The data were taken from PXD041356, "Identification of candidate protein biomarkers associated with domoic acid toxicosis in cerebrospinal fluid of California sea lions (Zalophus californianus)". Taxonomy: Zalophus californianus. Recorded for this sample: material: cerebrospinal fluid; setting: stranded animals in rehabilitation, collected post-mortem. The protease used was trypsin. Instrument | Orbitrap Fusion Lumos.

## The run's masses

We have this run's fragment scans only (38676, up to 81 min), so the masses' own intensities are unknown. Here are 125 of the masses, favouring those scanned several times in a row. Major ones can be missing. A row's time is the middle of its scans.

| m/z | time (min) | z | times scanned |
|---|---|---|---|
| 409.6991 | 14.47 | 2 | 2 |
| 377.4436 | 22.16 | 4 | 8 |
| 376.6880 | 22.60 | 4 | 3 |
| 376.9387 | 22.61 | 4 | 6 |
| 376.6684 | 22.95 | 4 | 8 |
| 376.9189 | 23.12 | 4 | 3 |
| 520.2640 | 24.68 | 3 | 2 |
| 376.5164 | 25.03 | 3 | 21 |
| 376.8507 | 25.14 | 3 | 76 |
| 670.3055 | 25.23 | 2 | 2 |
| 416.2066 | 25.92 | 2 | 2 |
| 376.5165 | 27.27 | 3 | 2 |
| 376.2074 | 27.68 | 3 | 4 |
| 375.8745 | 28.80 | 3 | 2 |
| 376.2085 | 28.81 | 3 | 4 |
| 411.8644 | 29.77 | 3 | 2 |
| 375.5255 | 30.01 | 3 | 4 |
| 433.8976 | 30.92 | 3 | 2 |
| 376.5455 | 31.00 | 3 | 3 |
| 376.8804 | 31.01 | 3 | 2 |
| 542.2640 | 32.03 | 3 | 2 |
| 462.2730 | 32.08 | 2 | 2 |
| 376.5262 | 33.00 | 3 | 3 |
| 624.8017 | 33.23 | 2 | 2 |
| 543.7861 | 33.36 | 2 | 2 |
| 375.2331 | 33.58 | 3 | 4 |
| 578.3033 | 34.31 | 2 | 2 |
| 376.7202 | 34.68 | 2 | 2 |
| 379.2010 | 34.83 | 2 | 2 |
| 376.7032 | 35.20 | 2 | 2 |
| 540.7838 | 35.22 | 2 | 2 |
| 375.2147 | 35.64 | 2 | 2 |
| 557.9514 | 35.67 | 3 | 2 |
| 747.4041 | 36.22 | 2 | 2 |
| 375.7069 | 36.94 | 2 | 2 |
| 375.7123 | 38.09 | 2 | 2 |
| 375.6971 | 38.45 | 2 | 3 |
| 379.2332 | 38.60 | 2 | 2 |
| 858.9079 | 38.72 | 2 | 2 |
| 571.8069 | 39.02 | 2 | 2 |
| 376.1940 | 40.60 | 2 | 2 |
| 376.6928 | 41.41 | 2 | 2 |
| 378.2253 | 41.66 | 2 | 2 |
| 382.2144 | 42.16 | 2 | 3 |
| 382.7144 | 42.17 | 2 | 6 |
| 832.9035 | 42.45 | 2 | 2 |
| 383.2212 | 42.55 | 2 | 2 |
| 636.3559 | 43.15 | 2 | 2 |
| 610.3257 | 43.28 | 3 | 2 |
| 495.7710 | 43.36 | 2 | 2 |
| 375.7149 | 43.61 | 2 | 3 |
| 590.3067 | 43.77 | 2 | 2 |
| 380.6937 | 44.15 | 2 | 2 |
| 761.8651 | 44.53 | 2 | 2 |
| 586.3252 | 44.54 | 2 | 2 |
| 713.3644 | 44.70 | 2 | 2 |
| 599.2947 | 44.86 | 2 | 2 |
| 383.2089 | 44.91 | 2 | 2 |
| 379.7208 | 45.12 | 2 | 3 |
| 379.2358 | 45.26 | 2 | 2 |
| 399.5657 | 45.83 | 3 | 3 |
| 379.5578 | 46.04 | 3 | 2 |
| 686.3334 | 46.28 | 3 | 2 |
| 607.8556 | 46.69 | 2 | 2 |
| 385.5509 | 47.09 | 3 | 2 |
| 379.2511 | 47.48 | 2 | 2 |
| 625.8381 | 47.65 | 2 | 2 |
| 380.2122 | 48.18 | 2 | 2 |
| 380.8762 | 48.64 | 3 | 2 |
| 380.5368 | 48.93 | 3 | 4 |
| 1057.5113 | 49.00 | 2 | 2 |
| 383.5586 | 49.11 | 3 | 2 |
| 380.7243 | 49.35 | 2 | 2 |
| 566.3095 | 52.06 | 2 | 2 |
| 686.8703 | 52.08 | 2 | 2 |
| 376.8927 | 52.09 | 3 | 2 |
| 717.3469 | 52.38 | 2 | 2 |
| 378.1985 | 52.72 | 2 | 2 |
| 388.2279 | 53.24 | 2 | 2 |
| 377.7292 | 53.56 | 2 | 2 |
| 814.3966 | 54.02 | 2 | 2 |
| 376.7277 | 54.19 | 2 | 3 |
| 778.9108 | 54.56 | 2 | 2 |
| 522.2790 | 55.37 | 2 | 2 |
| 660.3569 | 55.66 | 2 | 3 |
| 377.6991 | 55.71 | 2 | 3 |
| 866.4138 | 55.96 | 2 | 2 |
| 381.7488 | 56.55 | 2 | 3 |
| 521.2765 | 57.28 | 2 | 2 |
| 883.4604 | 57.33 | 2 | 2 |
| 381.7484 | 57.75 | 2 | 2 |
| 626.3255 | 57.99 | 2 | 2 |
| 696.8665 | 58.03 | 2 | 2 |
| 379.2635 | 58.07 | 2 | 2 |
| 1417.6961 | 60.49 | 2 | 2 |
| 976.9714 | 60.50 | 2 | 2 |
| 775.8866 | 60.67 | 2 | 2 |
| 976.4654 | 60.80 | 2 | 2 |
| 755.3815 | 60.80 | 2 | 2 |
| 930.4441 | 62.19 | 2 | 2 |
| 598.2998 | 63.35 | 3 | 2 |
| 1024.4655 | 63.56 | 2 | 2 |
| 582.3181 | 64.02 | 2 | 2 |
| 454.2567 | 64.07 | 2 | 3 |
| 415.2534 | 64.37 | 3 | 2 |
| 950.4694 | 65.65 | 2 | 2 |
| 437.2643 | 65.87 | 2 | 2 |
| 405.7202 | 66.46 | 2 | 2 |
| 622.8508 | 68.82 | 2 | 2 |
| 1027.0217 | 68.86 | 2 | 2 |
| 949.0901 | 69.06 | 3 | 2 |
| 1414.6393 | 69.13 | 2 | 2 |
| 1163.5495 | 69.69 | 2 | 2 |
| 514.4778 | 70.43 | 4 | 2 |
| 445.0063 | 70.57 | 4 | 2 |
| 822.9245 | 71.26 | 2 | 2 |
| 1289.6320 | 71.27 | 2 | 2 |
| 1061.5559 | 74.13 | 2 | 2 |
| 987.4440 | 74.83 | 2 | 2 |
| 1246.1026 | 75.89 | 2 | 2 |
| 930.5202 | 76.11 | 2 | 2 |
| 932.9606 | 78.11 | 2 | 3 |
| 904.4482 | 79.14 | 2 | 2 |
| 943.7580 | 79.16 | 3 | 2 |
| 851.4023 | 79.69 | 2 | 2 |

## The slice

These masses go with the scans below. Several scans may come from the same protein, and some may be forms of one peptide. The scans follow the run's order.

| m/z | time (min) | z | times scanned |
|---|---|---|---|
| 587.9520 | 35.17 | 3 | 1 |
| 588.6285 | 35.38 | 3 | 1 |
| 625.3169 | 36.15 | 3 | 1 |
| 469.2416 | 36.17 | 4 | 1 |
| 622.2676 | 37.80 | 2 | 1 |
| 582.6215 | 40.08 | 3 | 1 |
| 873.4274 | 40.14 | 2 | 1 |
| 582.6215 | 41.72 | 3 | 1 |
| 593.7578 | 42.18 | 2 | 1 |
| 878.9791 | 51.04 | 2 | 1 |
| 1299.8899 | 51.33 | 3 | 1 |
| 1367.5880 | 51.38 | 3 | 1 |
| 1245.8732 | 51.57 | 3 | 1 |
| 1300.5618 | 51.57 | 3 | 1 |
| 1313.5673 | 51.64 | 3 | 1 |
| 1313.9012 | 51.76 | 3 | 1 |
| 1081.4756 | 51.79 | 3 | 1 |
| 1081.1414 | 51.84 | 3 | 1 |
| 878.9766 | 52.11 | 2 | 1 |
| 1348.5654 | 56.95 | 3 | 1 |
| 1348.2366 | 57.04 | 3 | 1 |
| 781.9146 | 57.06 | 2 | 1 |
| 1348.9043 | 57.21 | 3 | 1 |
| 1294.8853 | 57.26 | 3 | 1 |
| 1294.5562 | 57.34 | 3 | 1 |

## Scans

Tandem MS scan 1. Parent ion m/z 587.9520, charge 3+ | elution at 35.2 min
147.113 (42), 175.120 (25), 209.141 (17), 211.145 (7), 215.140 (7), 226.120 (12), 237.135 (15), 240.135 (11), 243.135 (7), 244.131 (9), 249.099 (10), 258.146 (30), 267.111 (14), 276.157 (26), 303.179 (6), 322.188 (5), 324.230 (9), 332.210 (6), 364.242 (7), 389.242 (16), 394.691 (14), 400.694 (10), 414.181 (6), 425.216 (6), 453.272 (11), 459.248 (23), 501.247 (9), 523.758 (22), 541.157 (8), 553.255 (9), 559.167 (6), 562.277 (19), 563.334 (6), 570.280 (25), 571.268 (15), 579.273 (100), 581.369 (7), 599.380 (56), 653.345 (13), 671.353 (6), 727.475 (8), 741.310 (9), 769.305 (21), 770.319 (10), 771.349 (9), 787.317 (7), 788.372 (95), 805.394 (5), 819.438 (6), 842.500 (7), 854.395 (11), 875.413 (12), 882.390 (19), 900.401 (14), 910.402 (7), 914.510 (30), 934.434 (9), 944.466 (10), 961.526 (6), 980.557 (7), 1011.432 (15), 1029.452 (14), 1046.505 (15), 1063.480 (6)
Peak identities: 175.120 y1, 425.216 y3, 562.277 y4, 788.372 y6, 394.691 y6(2+), 944.466 y8, 237.135 b2, 671.353 b6, 875.413 b8, 771.349 y6-NH3, 332.210 b3-H2O, 653.345 b6-H2O, 400.694 b7-H2O(2+), 209.141 a2
Proposed peptide: HVLYGTM(ox)GVPEHSYR 99%
Source protein: Thy-1 membrane glycoprotein (THY1, A0A6J2BSW6)

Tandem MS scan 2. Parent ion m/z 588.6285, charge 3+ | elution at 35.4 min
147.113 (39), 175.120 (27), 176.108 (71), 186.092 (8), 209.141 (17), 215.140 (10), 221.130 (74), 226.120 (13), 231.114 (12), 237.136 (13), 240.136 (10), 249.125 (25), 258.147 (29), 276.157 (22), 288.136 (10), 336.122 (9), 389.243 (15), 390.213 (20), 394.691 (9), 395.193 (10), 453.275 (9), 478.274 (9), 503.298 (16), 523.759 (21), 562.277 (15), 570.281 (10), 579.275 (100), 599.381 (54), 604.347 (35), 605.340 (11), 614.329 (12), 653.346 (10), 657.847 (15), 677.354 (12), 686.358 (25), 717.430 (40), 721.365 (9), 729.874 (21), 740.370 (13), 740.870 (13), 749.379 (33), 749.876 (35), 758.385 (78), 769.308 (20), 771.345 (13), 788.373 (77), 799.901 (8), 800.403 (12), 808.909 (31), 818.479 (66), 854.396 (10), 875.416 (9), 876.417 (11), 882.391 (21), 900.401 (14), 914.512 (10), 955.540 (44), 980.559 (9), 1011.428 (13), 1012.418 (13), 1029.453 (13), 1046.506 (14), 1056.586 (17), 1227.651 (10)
Peak identities: 175.120 y1, 562.277 y4, 788.373 y6, 394.691 y6(2+), 237.136 b2, 875.416 b8, 771.345 y6-NH3, 653.346 b6-H2O, 209.141 a2, 395.193 y6(2+) isotope, 876.417 b8 isotope
Proposed peptide: HVLYGTM(ox)GVPEHSYR via the M+2 peak 50%; alternatively something else 50%
Source protein: Thy-1 membrane glycoprotein (THY1, A0A6J2BSW6), if the peptide is right

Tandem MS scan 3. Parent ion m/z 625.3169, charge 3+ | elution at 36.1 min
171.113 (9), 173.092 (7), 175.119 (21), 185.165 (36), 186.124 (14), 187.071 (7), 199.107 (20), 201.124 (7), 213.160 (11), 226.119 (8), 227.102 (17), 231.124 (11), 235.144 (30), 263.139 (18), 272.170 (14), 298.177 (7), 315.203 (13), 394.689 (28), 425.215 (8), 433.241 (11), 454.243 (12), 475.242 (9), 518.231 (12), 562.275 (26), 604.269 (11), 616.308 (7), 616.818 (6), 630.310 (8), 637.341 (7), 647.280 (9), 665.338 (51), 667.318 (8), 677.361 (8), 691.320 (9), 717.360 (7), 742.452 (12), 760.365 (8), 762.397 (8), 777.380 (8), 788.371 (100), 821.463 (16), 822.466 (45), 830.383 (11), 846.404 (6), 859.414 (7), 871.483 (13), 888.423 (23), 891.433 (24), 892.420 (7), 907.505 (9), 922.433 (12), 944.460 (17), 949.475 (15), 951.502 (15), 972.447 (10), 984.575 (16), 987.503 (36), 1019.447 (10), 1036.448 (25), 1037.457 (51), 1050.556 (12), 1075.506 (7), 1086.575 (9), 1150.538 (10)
Compared with scan 1, the neutral mass is about 112.09 Da heavier. Recurring here: scan 1's y1, y3, y4, y6, y6(2+) and y8. Moved by the same mass: scan 1's b8 to 987.503 (b9 here).
Peak identities: 175.119 y1, 425.215 y3, 562.275 y4, 691.320 y5, 788.371 y6, 394.689 y6(2+), 944.460 y8, 1075.506 y9, 987.503 b9, 1086.575 b10, 760.365 b14-NH3(2+)
Proposed peptide: KHVLYGTMGVPEHSYR 99%
Source protein: Thy-1 membrane glycoprotein (THY1, A0A6J2BSW6)
Probable second peptide in the scan: ARPEPNPEIEGELKPAK (3+), giving 315.203 y3, 454.243 b4, 665.338 b6, 742.452 y7, 891.433 b8, 984.575 y9

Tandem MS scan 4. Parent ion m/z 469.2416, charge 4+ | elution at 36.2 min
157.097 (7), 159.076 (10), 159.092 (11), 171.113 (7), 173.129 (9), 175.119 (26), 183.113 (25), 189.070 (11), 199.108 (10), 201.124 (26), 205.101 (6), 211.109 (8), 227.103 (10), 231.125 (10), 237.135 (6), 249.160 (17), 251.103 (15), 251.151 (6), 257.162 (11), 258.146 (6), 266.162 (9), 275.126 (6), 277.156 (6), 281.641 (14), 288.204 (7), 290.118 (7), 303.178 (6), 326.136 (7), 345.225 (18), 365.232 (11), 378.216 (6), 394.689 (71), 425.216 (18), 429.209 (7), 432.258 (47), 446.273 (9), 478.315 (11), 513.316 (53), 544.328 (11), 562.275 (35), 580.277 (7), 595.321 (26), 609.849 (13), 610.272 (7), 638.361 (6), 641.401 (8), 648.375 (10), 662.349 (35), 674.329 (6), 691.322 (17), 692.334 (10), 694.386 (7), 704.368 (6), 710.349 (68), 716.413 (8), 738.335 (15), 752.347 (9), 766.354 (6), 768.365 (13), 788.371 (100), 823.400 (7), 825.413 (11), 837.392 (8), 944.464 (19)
Same neutral mass as scan 3, in a different charge state and at about the same time. Shared peaks include that scan's y1, y3, y4, y5, y6, y6(2+) and y8.
Peak identities: 175.119 y1, 425.216 y3, 562.275 y4, 281.641 y4(2+), 691.322 y5, 788.371 y6, 394.689 y6(2+), 944.464 y8, 266.162 b2, 365.232 b3, 478.315 b4, 290.118 internal GTM
Proposed peptide: KHVLYGTMGVPEHSYR 99%
Source protein: Thy-1 membrane glycoprotein (THY1, A0A6J2BSW6)

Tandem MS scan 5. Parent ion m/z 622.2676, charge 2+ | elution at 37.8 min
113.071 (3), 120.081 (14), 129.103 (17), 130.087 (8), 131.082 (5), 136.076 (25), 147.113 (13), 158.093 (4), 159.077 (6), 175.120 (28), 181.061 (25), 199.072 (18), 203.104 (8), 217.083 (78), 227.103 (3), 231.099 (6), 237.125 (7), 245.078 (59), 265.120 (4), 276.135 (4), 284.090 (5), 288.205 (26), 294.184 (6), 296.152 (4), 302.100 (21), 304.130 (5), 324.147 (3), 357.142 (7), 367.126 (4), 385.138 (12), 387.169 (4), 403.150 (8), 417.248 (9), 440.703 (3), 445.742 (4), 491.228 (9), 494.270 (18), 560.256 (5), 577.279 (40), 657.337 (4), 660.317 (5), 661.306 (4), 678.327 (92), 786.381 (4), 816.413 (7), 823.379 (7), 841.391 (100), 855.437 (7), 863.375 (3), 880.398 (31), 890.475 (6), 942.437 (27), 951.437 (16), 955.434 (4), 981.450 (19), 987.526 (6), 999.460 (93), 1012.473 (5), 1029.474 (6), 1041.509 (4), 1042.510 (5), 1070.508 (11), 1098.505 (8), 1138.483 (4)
Peak identities: 175.120 y1, 288.205 y2, 417.248 y3, 577.279 y4, 678.327 y5, 841.391 y6, 942.437 y7, 999.460 y8, 245.078 b2, 302.100 b3, 403.150 b4, 158.093 y1-NH3, 560.256 y4-NH3, 660.317 y5-H2O, 661.306 y5-NH3, 823.379 y6-H2O, 981.450 y8-H2O, 491.228 y8-H2O(2+), 284.090 b3-H2O, 385.138 b4-H2O, 217.083 a2, 131.082 internal GT-CO, 159.077 internal GT, 237.125 internal TY-CO, 265.120 internal TY, 136.076 imm(Y)
Proposed peptide: DEGTYTC(cam)ELR 99%
Source protein: Thy-1 membrane glycoprotein (THY1, A0A6J2BSW6)

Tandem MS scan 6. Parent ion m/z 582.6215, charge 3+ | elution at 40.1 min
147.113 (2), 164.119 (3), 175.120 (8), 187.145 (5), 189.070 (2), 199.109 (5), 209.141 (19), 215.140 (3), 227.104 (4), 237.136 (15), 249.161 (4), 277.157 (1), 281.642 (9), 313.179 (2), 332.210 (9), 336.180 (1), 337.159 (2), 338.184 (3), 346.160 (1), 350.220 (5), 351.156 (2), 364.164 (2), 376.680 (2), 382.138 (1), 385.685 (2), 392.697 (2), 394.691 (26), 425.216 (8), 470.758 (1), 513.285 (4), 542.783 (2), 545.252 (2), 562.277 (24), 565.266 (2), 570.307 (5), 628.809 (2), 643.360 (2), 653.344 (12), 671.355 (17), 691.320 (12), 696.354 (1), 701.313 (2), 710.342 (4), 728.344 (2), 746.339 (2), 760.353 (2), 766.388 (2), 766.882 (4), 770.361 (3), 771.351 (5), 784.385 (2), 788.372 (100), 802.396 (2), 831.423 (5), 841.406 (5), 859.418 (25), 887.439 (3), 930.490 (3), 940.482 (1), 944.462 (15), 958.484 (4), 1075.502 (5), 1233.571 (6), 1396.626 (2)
Relative to scan 1, this peptide measures about 15.99 Da lighter. Recurring here: that scan's b2, b6, y1, y3, y4, y6, y6(2+) and y8. Shifted by that mass: scan 1's b8 to 859.418.
Peak identities: 175.120 y1, 338.184 y2, 425.216 y3, 562.277 y4, 281.642 y4(2+), 691.320 y5, 346.160 y5(2+), 788.372 y6, 394.691 y6(2+), 887.439 y7, 944.462 y8, 1075.502 y9, 1233.571 y11, 1396.626 y12, 237.136 b2, 350.220 b3, 513.285 b4, 570.307 b5, 671.355 b6, 336.180 b6(2+), 802.396 b7, 859.418 b8, 958.484 b9, 545.252 y4-NH3, 337.159 y5-H2O(2+), 770.361 y6-H2O, 771.351 y6-NH3, 385.685 y6-H2O(2+), 332.210 b3-H2O, 653.344 b6-H2O, 784.385 b7-H2O, 392.697 b7-H2O(2+), 841.406 b8-H2O, 940.482 b9-H2O, 209.141 a2, 643.360 a6, 831.423 a8, 930.490 a9, 189.070 internal MG, 199.109 internal PE-CO, 227.104 internal PE, 249.161 internal LY-CO, 277.157 internal LY, 364.164 internal PEH
Proposed peptide: HVLYGTMGVPEHSYR 99%
Source protein: Thy-1 membrane glycoprotein (THY1, A0A6J2BSW6)

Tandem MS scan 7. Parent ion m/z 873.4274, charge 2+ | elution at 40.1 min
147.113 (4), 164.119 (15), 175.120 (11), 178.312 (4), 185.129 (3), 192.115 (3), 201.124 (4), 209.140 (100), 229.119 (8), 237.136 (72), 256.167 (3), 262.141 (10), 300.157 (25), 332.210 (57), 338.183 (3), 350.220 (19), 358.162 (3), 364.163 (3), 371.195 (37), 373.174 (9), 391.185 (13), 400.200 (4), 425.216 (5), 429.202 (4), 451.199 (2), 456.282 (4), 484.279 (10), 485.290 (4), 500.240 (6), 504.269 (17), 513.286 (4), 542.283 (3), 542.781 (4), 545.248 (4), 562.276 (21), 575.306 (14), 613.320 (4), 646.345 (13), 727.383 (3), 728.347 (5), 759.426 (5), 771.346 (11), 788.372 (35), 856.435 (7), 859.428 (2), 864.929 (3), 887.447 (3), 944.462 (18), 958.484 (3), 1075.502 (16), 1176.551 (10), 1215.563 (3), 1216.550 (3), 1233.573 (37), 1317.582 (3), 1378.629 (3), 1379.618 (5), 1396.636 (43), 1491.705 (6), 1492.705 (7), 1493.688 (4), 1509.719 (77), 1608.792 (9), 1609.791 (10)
The same neutral mass as scan 6, at another charge and at about the same time. Recurring here: that scan's y3, y4, y6, y7, y8, y9, y11 and y12.
Peak identities: 175.120 y1, 338.183 y2, 425.216 y3, 562.276 y4, 788.372 y6, 887.447 y7, 944.462 y8, 1075.502 y9, 1176.551 y10, 1233.573 y11, 1396.636 y12, 1509.719 y13, 1608.792 y14, 237.136 b2, 350.220 b3, 513.286 b4, 958.484 b9, 545.248 y4-NH3, 771.346 y6-NH3, 1215.563 y11-H2O, 1216.550 y11-NH3, 1378.629 y12-H2O, 1379.618 y12-NH3, 1491.705 y13-H2O, 1492.705 y13-NH3, 332.210 b3-H2O, 209.140 a2, 485.290 a4, 364.163 internal PEH, 451.199 internal PEHS, 1609.791 y14 isotope
Proposed peptide: HVLYGTMGVPEHSYR 99%
Source protein: Thy-1 membrane glycoprotein (THY1, A0A6J2BSW6)

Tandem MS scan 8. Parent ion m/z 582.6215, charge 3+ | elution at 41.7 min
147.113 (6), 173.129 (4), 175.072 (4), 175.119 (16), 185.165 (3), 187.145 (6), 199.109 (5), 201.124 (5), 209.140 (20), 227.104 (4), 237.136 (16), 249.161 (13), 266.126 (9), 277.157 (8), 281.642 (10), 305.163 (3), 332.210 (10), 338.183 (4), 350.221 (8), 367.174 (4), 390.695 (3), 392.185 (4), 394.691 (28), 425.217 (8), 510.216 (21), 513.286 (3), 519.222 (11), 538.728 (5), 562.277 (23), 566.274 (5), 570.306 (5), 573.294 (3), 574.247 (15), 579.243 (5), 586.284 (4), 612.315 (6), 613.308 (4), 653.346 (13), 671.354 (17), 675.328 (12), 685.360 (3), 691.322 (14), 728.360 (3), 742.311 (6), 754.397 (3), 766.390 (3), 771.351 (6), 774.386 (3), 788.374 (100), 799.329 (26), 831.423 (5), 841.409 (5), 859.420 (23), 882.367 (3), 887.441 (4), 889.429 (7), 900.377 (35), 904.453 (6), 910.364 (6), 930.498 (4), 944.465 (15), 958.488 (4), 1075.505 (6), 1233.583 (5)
The same precursor as scan 6, but 2 min later. The peaks in common include scan 6's y4(2+), y5, y6, y6(2+), y7, y8, y9 and y11.
Peak identities: 175.119 y1, 338.183 y2, 425.217 y3, 562.277 y4, 281.642 y4(2+), 691.322 y5, 788.374 y6, 394.691 y6(2+), 887.441 y7, 944.465 y8, 1075.505 y9, 1233.583 y11, 237.136 b2, 350.221 b3, 513.286 b4, 570.306 b5, 671.354 b6, 859.420 b8, 958.488 b9, 771.351 y6-NH3, 332.210 b3-H2O, 653.346 b6-H2O, 841.409 b8-H2O, 209.140 a2, 831.423 a8, 930.498 a9, 199.109 internal PE-CO, 227.104 internal PE, 249.161 internal LY-CO, 277.157 internal LY
Proposed peptide: HVLYGTMGVPEHSYR 99%
Source protein: Thy-1 membrane glycoprotein (THY1, A0A6J2BSW6)

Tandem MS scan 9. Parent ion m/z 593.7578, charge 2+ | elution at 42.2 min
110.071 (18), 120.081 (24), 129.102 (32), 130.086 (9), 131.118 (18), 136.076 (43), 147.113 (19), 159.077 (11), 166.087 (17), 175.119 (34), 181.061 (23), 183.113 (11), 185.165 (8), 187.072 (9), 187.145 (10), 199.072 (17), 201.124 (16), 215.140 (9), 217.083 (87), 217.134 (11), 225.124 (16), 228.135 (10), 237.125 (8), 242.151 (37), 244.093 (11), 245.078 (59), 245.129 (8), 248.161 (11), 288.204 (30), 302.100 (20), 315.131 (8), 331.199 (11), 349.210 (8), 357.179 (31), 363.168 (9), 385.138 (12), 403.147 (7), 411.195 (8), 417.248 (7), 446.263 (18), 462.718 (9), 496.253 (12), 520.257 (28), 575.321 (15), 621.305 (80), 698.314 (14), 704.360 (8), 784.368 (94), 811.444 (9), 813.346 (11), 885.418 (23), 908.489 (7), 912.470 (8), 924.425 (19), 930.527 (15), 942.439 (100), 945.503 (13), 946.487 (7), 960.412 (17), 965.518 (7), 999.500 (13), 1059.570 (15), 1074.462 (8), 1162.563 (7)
Relative to scan 5, this peptide measures about 57.02 Da lighter. Shared peaks include scan 5's b2, b3, b4, y1, y2 and y3. Shifted by that mass: scan 5's y4 to 520.257, y5 to 621.305, y6 to 784.368, y7 to 885.418, y8 to 942.439.
Peak identities: 175.119 y1, 288.204 y2, 417.248 y3, 520.257 y4, 621.305 y5, 784.368 y6, 885.418 y7, 942.439 y8, 245.078 b2, 302.100 b3, 403.147 b4, 924.425 y8-H2O, 462.718 y8-H2O(2+), 385.138 b4-H2O, 217.083 a2, 159.077 internal GT, 187.072 internal EG, 136.076 imm(Y)
Proposed peptide: DEGTYTCELR 99%
Source protein: Thy-1 membrane glycoprotein (THY1, A0A6J2BSW6)

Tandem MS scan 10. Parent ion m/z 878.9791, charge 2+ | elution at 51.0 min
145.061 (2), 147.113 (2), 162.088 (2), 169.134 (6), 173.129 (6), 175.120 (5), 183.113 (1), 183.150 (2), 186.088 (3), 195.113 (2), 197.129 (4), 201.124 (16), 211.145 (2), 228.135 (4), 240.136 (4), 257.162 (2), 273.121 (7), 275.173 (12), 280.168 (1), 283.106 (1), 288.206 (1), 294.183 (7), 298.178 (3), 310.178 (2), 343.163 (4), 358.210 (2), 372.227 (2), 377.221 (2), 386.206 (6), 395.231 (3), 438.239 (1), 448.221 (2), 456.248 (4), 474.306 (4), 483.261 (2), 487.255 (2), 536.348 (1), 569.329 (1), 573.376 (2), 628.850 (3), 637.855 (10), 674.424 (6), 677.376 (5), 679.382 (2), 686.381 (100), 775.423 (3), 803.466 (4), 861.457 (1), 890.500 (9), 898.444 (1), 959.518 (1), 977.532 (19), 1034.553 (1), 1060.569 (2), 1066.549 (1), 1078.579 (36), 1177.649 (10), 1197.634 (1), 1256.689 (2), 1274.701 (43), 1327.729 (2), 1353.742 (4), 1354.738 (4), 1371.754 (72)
Peak identities: 175.120 y1, 288.206 y2, 474.306 y4, 573.376 y5, 674.424 y6, 803.466 y7, 890.500 y8, 977.532 y9, 1078.579 y10, 1177.649 y11, 1274.701 y12, 637.855 y12(2+), 1371.754 y13, 686.381 y13(2+), 201.124 b2, 386.206 b4, 483.261 b5, 679.382 b7, 959.518 y9-H2O, 1060.569 y10-H2O, 1256.689 y12-H2O, 628.850 y12-H2O(2+), 1353.742 y13-H2O, 1354.738 y13-NH3, 677.376 y13-H2O(2+), 183.113 b2-H2O, 240.136 b3-H2O, 173.129 a2, 358.210 a4, 145.061 internal SG, 169.134 internal PV-CO, 186.088 internal GQ, 195.113 internal PP, 197.129 internal PV, 273.121 internal SGQ, 280.168 internal PVT-H2O, 294.183 internal PPV, 298.178 internal PVT, 395.231 internal PPVT
Proposed peptide: LSGQPPVTSSETVSVLR 99%
Source protein: Thy-1 membrane glycoprotein (THY1, A0A6J2BSW6)

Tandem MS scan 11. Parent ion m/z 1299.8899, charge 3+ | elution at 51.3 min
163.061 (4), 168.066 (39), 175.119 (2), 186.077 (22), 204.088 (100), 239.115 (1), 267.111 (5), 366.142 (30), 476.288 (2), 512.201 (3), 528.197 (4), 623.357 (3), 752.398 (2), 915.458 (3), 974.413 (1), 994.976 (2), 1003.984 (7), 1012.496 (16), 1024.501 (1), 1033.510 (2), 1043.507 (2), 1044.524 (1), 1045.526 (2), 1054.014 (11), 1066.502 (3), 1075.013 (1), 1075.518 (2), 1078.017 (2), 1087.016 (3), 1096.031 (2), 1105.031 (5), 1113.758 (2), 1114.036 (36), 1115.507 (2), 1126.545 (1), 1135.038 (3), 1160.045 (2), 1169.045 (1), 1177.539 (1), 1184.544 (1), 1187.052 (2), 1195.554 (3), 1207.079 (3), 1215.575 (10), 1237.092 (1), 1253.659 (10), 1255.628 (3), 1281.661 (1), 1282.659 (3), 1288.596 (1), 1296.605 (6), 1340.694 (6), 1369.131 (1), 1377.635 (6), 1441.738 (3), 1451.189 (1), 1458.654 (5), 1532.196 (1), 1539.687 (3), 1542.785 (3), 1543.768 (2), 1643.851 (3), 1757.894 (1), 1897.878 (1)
Peak identities: 175.119 y1, 476.288 y4, 623.357 y5, 752.398 y6, 915.458 y7, 1043.507 y8, 1253.659 y10, 1340.694 y11, 1441.738 y12, 1542.785 y13, 1643.851 y14, 1757.894 y15, 267.111 b2, 239.115 a2, 168.066 HexNAc-2H2O oxonium, 186.077 HexNAc-H2O oxonium, 204.088 HexNAc oxonium, 366.142 HexHexNAc oxonium, 512.201 HexHexNAcFuc oxonium, 528.197 Hex2HexNAc oxonium, 1012.496 Y0(2+), 1114.036 Y1(2+), 1187.052 Y1+Fuc(2+), 1215.575 Y2(2+), 1288.596 Y2+Fuc(2+), 1296.605 Y3(2+), 1377.635 Y4(2+), 1458.654 Y5(2+)
Proposed peptide: HENTTTSPIQYEFSLTR plus an N-glycan near 1874 Da; its composition is open 90%
Source protein: Thy-1 membrane glycoprotein (THY1, A0A6J2BSW6)

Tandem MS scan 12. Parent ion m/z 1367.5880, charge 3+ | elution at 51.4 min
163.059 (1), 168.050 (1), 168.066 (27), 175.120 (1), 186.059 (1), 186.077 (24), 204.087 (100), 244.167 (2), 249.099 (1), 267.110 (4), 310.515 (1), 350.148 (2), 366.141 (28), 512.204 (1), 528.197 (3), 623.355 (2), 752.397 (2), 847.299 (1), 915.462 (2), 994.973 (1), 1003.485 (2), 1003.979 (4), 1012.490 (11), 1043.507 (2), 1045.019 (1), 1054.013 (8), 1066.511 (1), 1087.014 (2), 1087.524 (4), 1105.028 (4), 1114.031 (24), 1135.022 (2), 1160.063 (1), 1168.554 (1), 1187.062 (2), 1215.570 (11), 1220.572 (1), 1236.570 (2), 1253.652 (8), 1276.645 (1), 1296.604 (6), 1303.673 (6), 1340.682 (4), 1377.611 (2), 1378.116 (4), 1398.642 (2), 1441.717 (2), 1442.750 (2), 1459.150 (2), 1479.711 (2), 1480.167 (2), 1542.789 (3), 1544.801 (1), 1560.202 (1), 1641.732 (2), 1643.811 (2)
Peak identities: 175.120 y1, 623.355 y5, 752.397 y6, 915.462 y7, 1253.652 y10, 1340.682 y11, 1542.789 y13, 267.110 b2, 249.099 b2-H2O, 168.066 HexNAc-2H2O oxonium, 186.077 HexNAc-H2O oxonium, 204.087 HexNAc oxonium, 366.141 HexHexNAc oxonium, 512.204 HexHexNAcFuc oxonium, 528.197 Hex2HexNAc oxonium, 1012.490 Y0(2+), 1114.031 Y1(2+), 1187.062 Y1+Fuc(2+), 1215.570 Y2(2+), 1296.604 Y3(2+)
Proposed peptide: HENTTTSPIQYEFSLTR plus an N-glycan near 2077 Da; its composition is open 90%
Source protein: Thy-1 membrane glycoprotein (THY1, A0A6J2BSW6)

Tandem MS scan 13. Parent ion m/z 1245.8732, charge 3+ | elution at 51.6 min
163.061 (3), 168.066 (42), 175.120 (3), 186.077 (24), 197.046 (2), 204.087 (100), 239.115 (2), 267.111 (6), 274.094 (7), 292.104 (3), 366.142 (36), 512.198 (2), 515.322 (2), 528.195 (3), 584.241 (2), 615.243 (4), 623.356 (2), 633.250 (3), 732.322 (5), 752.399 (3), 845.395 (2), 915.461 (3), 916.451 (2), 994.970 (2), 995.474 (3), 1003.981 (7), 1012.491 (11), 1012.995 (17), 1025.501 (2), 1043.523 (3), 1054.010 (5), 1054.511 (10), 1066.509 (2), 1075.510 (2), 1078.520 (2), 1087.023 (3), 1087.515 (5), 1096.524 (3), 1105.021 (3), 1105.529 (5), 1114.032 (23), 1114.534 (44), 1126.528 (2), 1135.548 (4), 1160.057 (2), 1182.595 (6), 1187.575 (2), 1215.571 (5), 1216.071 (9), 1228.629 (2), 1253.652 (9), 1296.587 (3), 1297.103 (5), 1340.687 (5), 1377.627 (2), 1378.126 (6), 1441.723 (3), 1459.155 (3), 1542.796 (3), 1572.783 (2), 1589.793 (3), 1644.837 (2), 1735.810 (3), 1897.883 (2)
Peak identities: 175.120 y1, 623.356 y5, 752.399 y6, 915.461 y7, 1043.523 y8, 1253.652 y10, 1340.687 y11, 1542.796 y13, 267.111 b2, 1025.501 y8-H2O, 239.115 a2, 168.066 HexNAc-2H2O oxonium, 186.077 HexNAc-H2O oxonium, 204.087 HexNAc oxonium, 366.142 HexHexNAc oxonium, 512.198 HexHexNAcFuc oxonium, 528.195 Hex2HexNAc oxonium, 1012.491 Y0(2+), 1114.032 Y1(2+), 1215.571 Y2(2+), 1377.627 Y4(2+), 1012.995 Y0(2+) isotope, 1114.534 Y1(2+) isotope, 1216.071 Y2(2+) isotope, 1378.126 Y4(2+) isotope
Proposed peptide: HENTTTSPIQYEFSLTR carrying about 1712 Da of N-glycan of unsettled composition 90%
Source protein: Thy-1 membrane glycoprotein (THY1, A0A6J2BSW6)

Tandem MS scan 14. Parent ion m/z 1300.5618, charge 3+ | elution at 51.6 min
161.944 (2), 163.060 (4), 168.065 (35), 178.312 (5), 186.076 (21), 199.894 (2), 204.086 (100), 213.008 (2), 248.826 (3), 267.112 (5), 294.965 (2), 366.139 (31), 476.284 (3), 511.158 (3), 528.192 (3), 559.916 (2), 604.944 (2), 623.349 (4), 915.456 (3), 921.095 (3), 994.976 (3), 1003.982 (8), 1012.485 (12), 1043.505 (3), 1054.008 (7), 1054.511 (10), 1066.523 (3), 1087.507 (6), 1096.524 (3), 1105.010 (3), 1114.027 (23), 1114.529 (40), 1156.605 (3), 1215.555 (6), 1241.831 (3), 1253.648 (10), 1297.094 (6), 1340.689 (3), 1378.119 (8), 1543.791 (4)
Peak identities: 476.284 y4, 623.349 y5, 915.456 y7, 1043.505 y8, 1156.605 y9, 1253.648 y10, 1340.689 y11, 267.112 b2, 168.065 HexNAc-2H2O oxonium, 186.076 HexNAc-H2O oxonium, 204.086 HexNAc oxonium, 366.139 HexHexNAc oxonium, 528.192 Hex2HexNAc oxonium, 1012.485 Y0(2+), 1114.027 Y1(2+), 1215.555 Y2(2+), 1114.529 Y1(2+) isotope
Proposed peptide: HENTTTSPIQYEFSLTR, glycosylated (about 1874 Da of glycan, composition uncertain), taking the precursor as the M+2 isotope peak 90%
Source protein: Thy-1 membrane glycoprotein (THY1, A0A6J2BSW6)

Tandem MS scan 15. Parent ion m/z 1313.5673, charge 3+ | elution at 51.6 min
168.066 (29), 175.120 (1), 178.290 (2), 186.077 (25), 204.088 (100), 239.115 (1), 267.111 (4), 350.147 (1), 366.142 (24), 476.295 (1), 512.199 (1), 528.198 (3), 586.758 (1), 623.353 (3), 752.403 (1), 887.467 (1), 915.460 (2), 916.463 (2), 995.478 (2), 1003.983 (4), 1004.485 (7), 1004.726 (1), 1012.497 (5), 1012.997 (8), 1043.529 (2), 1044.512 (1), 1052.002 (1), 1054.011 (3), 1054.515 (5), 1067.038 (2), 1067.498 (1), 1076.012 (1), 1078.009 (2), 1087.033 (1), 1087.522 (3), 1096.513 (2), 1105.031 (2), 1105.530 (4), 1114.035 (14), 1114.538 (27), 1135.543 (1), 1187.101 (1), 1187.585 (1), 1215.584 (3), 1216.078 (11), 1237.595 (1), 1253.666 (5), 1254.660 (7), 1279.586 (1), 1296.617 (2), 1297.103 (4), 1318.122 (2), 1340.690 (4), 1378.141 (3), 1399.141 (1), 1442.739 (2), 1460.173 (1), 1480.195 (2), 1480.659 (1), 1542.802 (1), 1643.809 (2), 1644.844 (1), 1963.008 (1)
Peak identities: 175.120 y1, 623.353 y5, 752.403 y6, 915.460 y7, 1043.529 y8, 1253.666 y10, 1340.690 y11, 1542.802 y13, 1643.809 y14, 267.111 b2, 239.115 a2, 168.066 HexNAc-2H2O oxonium, 186.077 HexNAc-H2O oxonium, 204.088 HexNAc oxonium, 366.142 HexHexNAc oxonium, 512.199 HexHexNAcFuc oxonium, 528.198 Hex2HexNAc oxonium, 1012.497 Y0(2+), 1114.035 Y1(2+), 1215.584 Y2(2+), 1296.617 Y3(2+), 916.463 y7 isotope, 1012.997 Y0(2+) isotope, 1114.538 Y1(2+) isotope, 1254.660 y10 isotope
Proposed peptide: HENTTTSPIQYEFSLTR with an N-glycan of about 1915 Da, composition not settled 90%
Source protein: Thy-1 membrane glycoprotein (THY1, A0A6J2BSW6)

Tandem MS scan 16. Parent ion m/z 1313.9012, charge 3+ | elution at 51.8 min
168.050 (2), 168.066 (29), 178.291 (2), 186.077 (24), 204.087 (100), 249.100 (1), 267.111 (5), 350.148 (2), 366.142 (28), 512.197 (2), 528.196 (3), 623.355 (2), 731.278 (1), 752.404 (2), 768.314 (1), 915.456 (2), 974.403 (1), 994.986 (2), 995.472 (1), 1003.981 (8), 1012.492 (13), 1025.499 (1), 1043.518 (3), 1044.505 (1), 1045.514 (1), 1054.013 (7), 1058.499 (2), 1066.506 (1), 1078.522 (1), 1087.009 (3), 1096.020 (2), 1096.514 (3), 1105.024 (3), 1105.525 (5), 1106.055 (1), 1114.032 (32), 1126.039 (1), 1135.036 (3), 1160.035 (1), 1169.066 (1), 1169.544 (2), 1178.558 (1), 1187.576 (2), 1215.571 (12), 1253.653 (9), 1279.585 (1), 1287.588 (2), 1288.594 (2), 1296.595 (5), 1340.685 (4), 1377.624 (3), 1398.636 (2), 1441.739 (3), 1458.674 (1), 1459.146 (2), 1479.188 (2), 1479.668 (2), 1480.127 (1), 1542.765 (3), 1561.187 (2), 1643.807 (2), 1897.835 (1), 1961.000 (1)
Peak identities: 623.355 y5, 752.404 y6, 915.456 y7, 1043.518 y8, 1253.653 y10, 1340.685 y11, 1441.739 y12, 1542.765 y13, 1643.807 y14, 267.111 b2, 1025.499 y8-H2O, 249.100 b2-H2O, 168.066 HexNAc-2H2O oxonium, 186.077 HexNAc-H2O oxonium, 204.087 HexNAc oxonium, 366.142 HexHexNAc oxonium, 512.197 HexHexNAcFuc oxonium, 528.196 Hex2HexNAc oxonium, 1012.492 Y0(2+), 1114.032 Y1(2+), 1215.571 Y2(2+), 1288.594 Y2+Fuc(2+), 1296.595 Y3(2+), 1377.624 Y4(2+), 1458.674 Y5(2+)
Proposed peptide: HENTTTSPIQYEFSLTR with an N-glycan of about 1915 Da, composition not settled, taking the precursor as the M+1 isotope peak 90%
Source protein: Thy-1 membrane glycoprotein (THY1, A0A6J2BSW6)

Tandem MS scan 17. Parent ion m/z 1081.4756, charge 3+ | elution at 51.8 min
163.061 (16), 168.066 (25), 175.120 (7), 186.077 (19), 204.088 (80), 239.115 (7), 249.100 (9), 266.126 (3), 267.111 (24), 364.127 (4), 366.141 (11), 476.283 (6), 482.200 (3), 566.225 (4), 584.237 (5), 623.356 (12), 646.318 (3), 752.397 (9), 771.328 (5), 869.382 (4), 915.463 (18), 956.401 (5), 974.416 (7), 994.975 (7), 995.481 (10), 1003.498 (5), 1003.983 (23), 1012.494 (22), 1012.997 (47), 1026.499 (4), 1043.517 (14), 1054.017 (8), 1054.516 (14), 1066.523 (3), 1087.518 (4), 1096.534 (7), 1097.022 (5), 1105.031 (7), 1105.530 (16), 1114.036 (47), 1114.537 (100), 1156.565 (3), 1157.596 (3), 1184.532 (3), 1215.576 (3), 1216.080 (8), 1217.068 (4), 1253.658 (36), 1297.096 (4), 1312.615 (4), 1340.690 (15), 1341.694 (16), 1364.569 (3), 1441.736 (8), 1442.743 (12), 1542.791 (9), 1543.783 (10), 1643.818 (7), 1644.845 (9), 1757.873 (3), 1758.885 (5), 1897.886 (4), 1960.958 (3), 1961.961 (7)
Peak identities: 175.120 y1, 476.283 y4, 623.356 y5, 752.397 y6, 915.463 y7, 1043.517 y8, 1253.658 y10, 1340.690 y11, 1441.736 y12, 1542.791 y13, 1643.818 y14, 1757.873 y15, 267.111 b2, 482.200 b4, 771.328 b7, 1026.499 y8-NH3, 249.100 b2-H2O, 364.127 b3-NH3, 566.225 b5-NH3, 239.115 a2, 168.066 HexNAc-2H2O oxonium, 186.077 HexNAc-H2O oxonium, 204.088 HexNAc oxonium, 366.141 HexHexNAc oxonium, 1012.494 Y0(2+), 1114.036 Y1(2+), 1215.576 Y2(2+), 1012.997 Y0(2+) isotope, 1114.537 Y1(2+) isotope, 1216.080 Y2(2+) isotope, 1341.694 y11 isotope, 1442.743 y12 isotope, 1543.783 y13 isotope, 1758.885 y15 isotope
Proposed peptide: HEN(HexNAc2Hex5)TTTSPIQYEFSLTR via the M+2 peak 90%
Source protein: Thy-1 membrane glycoprotein (THY1, A0A6J2BSW6)

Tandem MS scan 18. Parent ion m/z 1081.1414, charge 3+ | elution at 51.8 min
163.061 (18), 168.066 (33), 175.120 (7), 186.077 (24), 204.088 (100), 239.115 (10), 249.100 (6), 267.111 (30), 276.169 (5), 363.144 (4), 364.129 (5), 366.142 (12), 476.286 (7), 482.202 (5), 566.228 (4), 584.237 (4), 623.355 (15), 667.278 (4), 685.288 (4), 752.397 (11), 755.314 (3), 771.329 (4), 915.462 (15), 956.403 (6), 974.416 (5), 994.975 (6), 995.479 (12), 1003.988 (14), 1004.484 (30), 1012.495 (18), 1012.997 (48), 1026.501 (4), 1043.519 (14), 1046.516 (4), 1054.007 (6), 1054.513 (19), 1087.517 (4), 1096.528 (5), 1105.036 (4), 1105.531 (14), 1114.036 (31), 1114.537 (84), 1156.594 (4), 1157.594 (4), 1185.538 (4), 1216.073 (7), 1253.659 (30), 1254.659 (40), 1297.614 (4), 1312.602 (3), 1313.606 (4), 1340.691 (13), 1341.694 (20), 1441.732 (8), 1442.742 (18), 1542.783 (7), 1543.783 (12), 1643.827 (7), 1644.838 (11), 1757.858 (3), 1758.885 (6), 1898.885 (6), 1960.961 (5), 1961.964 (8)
Peak identities: 175.120 y1, 276.169 y2, 476.286 y4, 623.355 y5, 752.397 y6, 915.462 y7, 1043.519 y8, 1156.594 y9, 1253.659 y10, 1340.691 y11, 1441.732 y12, 1542.783 y13, 1643.827 y14, 1757.858 y15, 267.111 b2, 482.202 b4, 771.329 b7, 1026.501 y8-NH3, 249.100 b2-H2O, 363.144 b3-H2O, 364.129 b3-NH3, 566.228 b5-NH3, 667.278 b6-NH3, 239.115 a2, 168.066 HexNAc-2H2O oxonium, 186.077 HexNAc-H2O oxonium, 204.088 HexNAc oxonium, 366.142 HexHexNAc oxonium, 1012.495 Y0(2+), 1114.036 Y1(2+), 1012.997 Y0(2+) isotope, 1114.537 Y1(2+) isotope, 1157.594 y9 isotope, 1254.659 y10 isotope, 1341.694 y11 isotope, 1442.742 y12 isotope, 1543.783 y13 isotope, 1644.838 y14 isotope
Proposed peptide: HEN(HexNAc2Hex5)TTTSPIQYEFSLTR via the M+1 peak 90%
Source protein: Thy-1 membrane glycoprotein (THY1, A0A6J2BSW6)

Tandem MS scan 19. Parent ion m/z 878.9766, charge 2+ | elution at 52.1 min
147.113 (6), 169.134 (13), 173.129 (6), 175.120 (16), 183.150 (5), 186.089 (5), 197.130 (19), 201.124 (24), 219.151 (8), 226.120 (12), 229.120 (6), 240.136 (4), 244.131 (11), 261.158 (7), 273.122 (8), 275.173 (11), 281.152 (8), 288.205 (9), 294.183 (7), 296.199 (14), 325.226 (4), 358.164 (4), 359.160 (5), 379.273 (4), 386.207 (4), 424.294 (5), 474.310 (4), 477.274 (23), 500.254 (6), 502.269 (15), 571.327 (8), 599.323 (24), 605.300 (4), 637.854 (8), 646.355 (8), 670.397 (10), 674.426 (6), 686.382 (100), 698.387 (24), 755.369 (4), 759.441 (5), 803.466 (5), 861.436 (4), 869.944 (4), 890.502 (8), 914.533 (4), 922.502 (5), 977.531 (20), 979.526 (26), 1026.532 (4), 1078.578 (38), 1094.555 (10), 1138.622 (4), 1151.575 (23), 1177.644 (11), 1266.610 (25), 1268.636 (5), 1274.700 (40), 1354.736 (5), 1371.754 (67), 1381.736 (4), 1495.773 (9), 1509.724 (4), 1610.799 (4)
The same precursor as scan 10. The peaks in common include that scan's y8, y9, y10, y11, y12, y12(2+), y13 and y13(2+).
Peak identities: 175.120 y1, 288.205 y2, 474.310 y4, 674.426 y6, 803.466 y7, 890.502 y8, 977.531 y9, 1078.578 y10, 1177.644 y11, 1274.700 y12, 637.854 y12(2+), 1371.754 y13, 686.382 y13(2+), 201.124 b2, 386.207 b4, 1354.736 y13-NH3, 240.136 b3-H2O, 173.129 a2, 169.134 internal PV-CO, 186.089 internal GQ, 197.130 internal PV, 226.120 internal QP, 273.122 internal SGQ, 294.183 internal PPV
Proposed peptide: LSGQPPVTSSETVSVLR 99%
Source protein: Thy-1 membrane glycoprotein (THY1, A0A6J2BSW6)

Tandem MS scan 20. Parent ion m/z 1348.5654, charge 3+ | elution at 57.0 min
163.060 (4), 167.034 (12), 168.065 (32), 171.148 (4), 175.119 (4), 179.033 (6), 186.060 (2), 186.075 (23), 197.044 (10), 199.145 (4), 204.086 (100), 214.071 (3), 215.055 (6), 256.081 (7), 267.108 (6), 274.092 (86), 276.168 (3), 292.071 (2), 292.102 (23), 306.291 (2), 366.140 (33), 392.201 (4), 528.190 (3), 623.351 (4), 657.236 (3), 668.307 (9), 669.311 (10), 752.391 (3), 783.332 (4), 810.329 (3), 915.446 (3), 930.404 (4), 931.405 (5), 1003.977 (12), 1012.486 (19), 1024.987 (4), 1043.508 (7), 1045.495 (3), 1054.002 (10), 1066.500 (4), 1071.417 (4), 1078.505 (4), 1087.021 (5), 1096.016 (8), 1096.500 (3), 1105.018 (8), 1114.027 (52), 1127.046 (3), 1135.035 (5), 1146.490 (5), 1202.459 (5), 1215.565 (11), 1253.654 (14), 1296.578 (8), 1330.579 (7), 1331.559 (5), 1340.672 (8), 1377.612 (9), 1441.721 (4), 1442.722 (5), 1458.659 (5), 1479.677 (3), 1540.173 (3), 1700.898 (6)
Peak identities: 175.119 y1, 276.168 y2, 623.351 y5, 752.391 y6, 915.446 y7, 1043.508 y8, 1253.654 y10, 1340.672 y11, 1441.721 y12, 267.108 b2, 168.065 HexNAc-2H2O oxonium, 186.075 HexNAc-H2O oxonium, 204.086 HexNAc oxonium, 366.140 HexHexNAc oxonium, 528.190 Hex2HexNAc oxonium, 1012.486 Y0(2+), 1114.027 Y1(2+), 1215.565 Y2(2+), 1296.578 Y3(2+), 1377.612 Y4(2+), 1458.659 Y5(2+), 1442.722 y12 isotope
Proposed peptide: HENTTTSPIQYEFSLTR with an N-glycan of about 2020 Da, composition not settled 90%
Source protein: Thy-1 membrane glycoprotein (THY1, A0A6J2BSW6)

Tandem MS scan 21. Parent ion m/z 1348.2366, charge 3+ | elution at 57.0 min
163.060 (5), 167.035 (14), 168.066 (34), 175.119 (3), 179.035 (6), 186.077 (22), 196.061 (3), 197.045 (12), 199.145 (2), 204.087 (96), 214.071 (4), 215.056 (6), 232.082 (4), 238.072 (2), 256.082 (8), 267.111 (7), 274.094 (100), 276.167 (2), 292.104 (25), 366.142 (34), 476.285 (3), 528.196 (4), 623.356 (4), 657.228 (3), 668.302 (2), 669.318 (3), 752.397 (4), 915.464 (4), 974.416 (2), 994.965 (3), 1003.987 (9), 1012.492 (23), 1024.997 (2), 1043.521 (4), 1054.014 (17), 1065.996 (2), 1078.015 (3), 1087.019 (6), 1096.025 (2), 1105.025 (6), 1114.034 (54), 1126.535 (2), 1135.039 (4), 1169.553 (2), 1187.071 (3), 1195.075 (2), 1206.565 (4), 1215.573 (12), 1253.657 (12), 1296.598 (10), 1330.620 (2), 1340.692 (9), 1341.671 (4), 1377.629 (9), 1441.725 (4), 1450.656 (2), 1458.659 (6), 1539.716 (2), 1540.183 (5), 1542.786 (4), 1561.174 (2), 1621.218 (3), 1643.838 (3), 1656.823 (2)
Peak identities: 175.119 y1, 276.167 y2, 476.285 y4, 623.356 y5, 752.397 y6, 915.464 y7, 1043.521 y8, 1253.657 y10, 1340.692 y11, 1441.725 y12, 1542.786 y13, 1643.838 y14, 267.111 b2, 168.066 HexNAc-2H2O oxonium, 186.077 HexNAc-H2O oxonium, 204.087 HexNAc oxonium, 274.094 NeuAc-H2O oxonium, 292.104 NeuAc oxonium, 366.142 HexHexNAc oxonium, 528.196 Hex2HexNAc oxonium, 1012.492 Y0(2+), 1114.034 Y1(2+), 1187.071 Y1+Fuc(2+), 1215.573 Y2(2+), 1296.598 Y3(2+), 1377.629 Y4(2+), 1458.659 Y5(2+)
Proposed peptide: HEN(HexNAc3Hex6Fuc1NeuAc1)TTTSPIQYEFSLTR 90%
Source protein: Thy-1 membrane glycoprotein (THY1, A0A6J2BSW6)

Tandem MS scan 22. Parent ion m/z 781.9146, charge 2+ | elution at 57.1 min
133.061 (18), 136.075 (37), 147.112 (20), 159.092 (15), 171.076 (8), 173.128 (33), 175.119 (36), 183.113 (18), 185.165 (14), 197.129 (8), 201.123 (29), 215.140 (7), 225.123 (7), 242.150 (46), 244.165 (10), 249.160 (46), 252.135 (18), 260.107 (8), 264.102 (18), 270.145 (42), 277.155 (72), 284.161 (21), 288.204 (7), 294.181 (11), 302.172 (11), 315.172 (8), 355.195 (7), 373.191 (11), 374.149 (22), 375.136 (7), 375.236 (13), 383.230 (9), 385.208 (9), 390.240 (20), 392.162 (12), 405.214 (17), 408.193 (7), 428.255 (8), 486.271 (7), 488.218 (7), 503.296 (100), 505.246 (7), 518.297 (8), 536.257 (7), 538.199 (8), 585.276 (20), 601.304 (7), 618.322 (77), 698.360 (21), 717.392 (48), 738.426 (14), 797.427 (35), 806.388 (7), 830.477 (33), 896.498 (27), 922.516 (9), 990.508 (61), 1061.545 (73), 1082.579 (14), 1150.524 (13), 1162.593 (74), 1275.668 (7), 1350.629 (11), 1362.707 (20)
Peak identities: 175.119 y1, 288.204 y2, 375.236 y3, 503.296 y4, 618.322 y5, 717.392 y6, 830.477 y7, 990.508 y8, 1061.545 y9, 1162.593 y10, 1275.668 y11, 1362.707 y12, 201.123 b2, 486.271 y4-NH3, 183.113 b2-H2O, 270.145 b3-H2O, 383.230 b4-H2O, 173.128 a2, 197.129 internal LT-H2O, 215.140 internal LT, 284.161 internal TSL-H2O, 302.172 internal TSL, 373.191 internal C(cam)LV, 488.218 internal C(cam)LVD
Proposed peptide: VTSLTAC(cam)LVDQSLR 99%
Source protein: Thy-1 membrane glycoprotein (THY1, A0A6J2BSW6)

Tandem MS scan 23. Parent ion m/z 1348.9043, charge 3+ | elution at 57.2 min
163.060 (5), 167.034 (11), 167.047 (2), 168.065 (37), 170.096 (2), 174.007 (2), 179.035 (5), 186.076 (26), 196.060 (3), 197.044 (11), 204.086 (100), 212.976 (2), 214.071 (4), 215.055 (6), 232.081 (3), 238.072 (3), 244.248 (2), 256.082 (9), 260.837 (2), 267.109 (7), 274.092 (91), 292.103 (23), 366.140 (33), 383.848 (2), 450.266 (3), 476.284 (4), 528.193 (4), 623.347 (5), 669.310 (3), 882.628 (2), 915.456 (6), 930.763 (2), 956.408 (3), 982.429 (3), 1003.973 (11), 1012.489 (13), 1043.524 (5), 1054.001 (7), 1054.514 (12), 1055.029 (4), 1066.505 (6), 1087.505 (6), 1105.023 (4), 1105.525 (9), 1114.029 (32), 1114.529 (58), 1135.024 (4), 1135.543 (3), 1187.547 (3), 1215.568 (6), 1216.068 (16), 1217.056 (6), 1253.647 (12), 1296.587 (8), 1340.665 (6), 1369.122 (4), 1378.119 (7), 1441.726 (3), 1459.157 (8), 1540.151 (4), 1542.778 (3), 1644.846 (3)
Peak identities: 476.284 y4, 623.347 y5, 915.456 y7, 1043.524 y8, 1253.647 y10, 1340.665 y11, 1441.726 y12, 1542.778 y13, 267.109 b2, 168.065 HexNAc-2H2O oxonium, 186.076 HexNAc-H2O oxonium, 204.086 HexNAc oxonium, 366.140 HexHexNAc oxonium, 528.193 Hex2HexNAc oxonium, 1012.489 Y0(2+), 1114.029 Y1(2+), 1215.568 Y2(2+), 1296.587 Y3(2+), 1114.529 Y1(2+) isotope, 1216.068 Y2(2+) isotope
Proposed peptide: HENTTTSPIQYEFSLTR, glycosylated (about 2020 Da of glycan, composition uncertain), taking the precursor as the M+1 isotope peak 90%
Source protein: Thy-1 membrane glycoprotein (THY1, A0A6J2BSW6)

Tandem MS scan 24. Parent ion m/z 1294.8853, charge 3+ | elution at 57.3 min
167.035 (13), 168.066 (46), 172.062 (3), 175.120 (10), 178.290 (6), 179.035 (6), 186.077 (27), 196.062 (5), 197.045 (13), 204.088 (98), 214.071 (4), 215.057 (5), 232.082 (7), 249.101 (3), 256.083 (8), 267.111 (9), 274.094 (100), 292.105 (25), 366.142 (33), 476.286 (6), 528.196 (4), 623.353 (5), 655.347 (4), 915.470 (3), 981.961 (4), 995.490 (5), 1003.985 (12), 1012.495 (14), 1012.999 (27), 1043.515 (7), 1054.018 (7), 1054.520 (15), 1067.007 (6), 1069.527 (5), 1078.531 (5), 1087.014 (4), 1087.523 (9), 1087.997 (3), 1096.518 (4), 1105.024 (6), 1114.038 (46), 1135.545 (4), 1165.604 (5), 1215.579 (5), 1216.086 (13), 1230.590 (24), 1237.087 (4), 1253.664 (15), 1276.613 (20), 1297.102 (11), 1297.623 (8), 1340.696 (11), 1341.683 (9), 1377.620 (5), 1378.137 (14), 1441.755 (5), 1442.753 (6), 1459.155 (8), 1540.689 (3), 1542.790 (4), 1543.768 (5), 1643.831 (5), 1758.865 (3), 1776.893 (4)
Peak identities: 175.120 y1, 476.286 y4, 623.353 y5, 915.470 y7, 1043.515 y8, 1253.664 y10, 1340.696 y11, 1441.755 y12, 1542.790 y13, 1643.831 y14, 267.111 b2, 249.101 b2-H2O, 168.066 HexNAc-2H2O oxonium, 186.077 HexNAc-H2O oxonium, 204.088 HexNAc oxonium, 366.142 HexHexNAc oxonium, 528.196 Hex2HexNAc oxonium, 1012.495 Y0(2+), 1114.038 Y1(2+), 1215.579 Y2(2+), 1377.620 Y4(2+), 1012.999 Y0(2+) isotope, 1216.086 Y2(2+) isotope, 1442.753 y12 isotope
Proposed peptide: HENTTTSPIQYEFSLTR with an N-glycan of about 1858 Da, composition not settled, taking the precursor as the M+1 isotope peak 90%
Source protein: Thy-1 membrane glycoprotein (THY1, A0A6J2BSW6)

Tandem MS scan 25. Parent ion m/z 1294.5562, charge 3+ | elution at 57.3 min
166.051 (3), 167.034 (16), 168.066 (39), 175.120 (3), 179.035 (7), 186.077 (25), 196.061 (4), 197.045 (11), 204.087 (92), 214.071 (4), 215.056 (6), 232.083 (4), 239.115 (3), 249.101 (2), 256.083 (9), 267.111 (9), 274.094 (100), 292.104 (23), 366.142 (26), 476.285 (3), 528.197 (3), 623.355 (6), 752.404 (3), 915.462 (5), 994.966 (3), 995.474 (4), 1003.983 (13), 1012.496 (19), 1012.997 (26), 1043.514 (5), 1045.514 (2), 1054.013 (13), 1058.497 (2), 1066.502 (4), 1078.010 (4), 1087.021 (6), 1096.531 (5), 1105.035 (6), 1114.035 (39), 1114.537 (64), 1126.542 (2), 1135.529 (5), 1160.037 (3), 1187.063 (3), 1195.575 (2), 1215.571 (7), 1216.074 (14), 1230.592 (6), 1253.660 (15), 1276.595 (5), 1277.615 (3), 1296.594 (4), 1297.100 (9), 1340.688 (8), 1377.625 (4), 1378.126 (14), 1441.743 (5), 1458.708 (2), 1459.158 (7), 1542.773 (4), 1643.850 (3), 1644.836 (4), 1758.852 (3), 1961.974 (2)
Peak identities: 175.120 y1, 476.285 y4, 623.355 y5, 752.404 y6, 915.462 y7, 1043.514 y8, 1253.660 y10, 1340.688 y11, 1441.743 y12, 1542.773 y13, 1643.850 y14, 267.111 b2, 249.101 b2-H2O, 239.115 a2, 168.066 HexNAc-2H2O oxonium, 186.077 HexNAc-H2O oxonium, 204.087 HexNAc oxonium, 274.094 NeuAc-H2O oxonium, 292.104 NeuAc oxonium, 366.142 HexHexNAc oxonium, 528.197 Hex2HexNAc oxonium, 1012.496 Y0(2+), 1114.035 Y1(2+), 1187.063 Y1+Fuc(2+), 1215.571 Y2(2+), 1296.594 Y3(2+), 1377.625 Y4(2+), 1012.997 Y0(2+) isotope, 1114.537 Y1(2+) isotope, 1216.074 Y2(2+) isotope, 1297.100 Y3(2+) isotope, 1378.126 Y4(2+) isotope
Proposed peptide: HEN(HexNAc3Hex5Fuc1NeuAc1)TTTSPIQYEFSLTR via the M+1 peak 90%
Source protein: Thy-1 membrane glycoprotein (THY1, A0A6J2BSW6)

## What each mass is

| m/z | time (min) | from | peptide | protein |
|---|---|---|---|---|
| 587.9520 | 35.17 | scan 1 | HVLYGTM(ox)GVPEHSYR | THY1 |
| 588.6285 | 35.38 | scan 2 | HVLYGTM(ox)GVPEHSYR via the M+2 peak (only a guess) | THY1, if the peptide is right |
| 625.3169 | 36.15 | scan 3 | KHVLYGTMGVPEHSYR | THY1 |
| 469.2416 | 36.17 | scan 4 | KHVLYGTMGVPEHSYR | THY1 |
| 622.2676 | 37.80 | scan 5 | DEGTYTC(cam)ELR | THY1 |
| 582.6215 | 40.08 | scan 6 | HVLYGTMGVPEHSYR | THY1 |
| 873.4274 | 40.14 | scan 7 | HVLYGTMGVPEHSYR | THY1 |
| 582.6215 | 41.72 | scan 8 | HVLYGTMGVPEHSYR | THY1 |
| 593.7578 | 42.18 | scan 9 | DEGTYTCELR | THY1 |
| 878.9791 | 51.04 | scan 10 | LSGQPPVTSSETVSVLR | THY1 |
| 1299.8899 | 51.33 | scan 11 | HENTTTSPIQYEFSLTR, glycosylated (about 1874 Da of glycan, composition uncertain) | THY1 |
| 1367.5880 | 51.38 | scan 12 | HENTTTSPIQYEFSLTR with an N-glycan of about 2077 Da, composition not settled | THY1 |
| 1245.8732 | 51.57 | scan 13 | HENTTTSPIQYEFSLTR carrying about 1712 Da of N-glycan of unsettled composition | THY1 |
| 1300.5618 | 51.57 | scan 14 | HENTTTSPIQYEFSLTR, glycosylated (about 1874 Da of glycan, composition uncertain), taking the precursor as the M+2 isotope peak | THY1 |
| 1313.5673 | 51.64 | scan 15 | HENTTTSPIQYEFSLTR carrying about 1915 Da of N-glycan of unsettled composition | THY1 |
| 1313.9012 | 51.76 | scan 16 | HENTTTSPIQYEFSLTR plus an N-glycan near 1915 Da; its composition is open, taking the precursor as the M+1 isotope peak | THY1 |
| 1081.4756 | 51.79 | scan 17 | HEN(HexNAc2Hex5)TTTSPIQYEFSLTR via the M+2 peak | THY1 |
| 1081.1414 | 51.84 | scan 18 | HEN(HexNAc2Hex5)TTTSPIQYEFSLTR via the M+1 peak | THY1 |
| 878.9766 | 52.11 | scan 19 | LSGQPPVTSSETVSVLR | THY1 |
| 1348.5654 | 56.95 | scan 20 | HENTTTSPIQYEFSLTR carrying about 2020 Da of N-glycan of unsettled composition | THY1 |
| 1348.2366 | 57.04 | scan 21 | HEN(HexNAc3Hex6Fuc1NeuAc1)TTTSPIQYEFSLTR | THY1 |
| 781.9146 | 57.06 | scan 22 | VTSLTAC(cam)LVDQSLR | THY1 |
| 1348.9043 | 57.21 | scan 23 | HENTTTSPIQYEFSLTR, glycosylated (about 2020 Da of glycan, composition uncertain), taking the precursor as the M+1 isotope peak | THY1 |
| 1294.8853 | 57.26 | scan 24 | HENTTTSPIQYEFSLTR carrying about 1858 Da of N-glycan of unsettled composition, taking the precursor as the M+1 isotope peak | THY1 |
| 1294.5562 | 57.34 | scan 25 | HEN(HexNAc3Hex5Fuc1NeuAc1)TTTSPIQYEFSLTR via the M+1 peak | THY1 |

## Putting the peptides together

- Scans 1, 3, 4, 5, 6, 7, 8, 9, 10, 11, 12, 13, 14, 15, 16, 17, 18, 19, 20, 21, 22, 23, 24 and 25: 6 peptides of Thy-1 membrane glycoprotein (THY1, A0A6J2BSW6). These scans cover residues 22-35, 40-56, 60-75 and 98-124 of its 161 residues. Scan 2 may belong here too.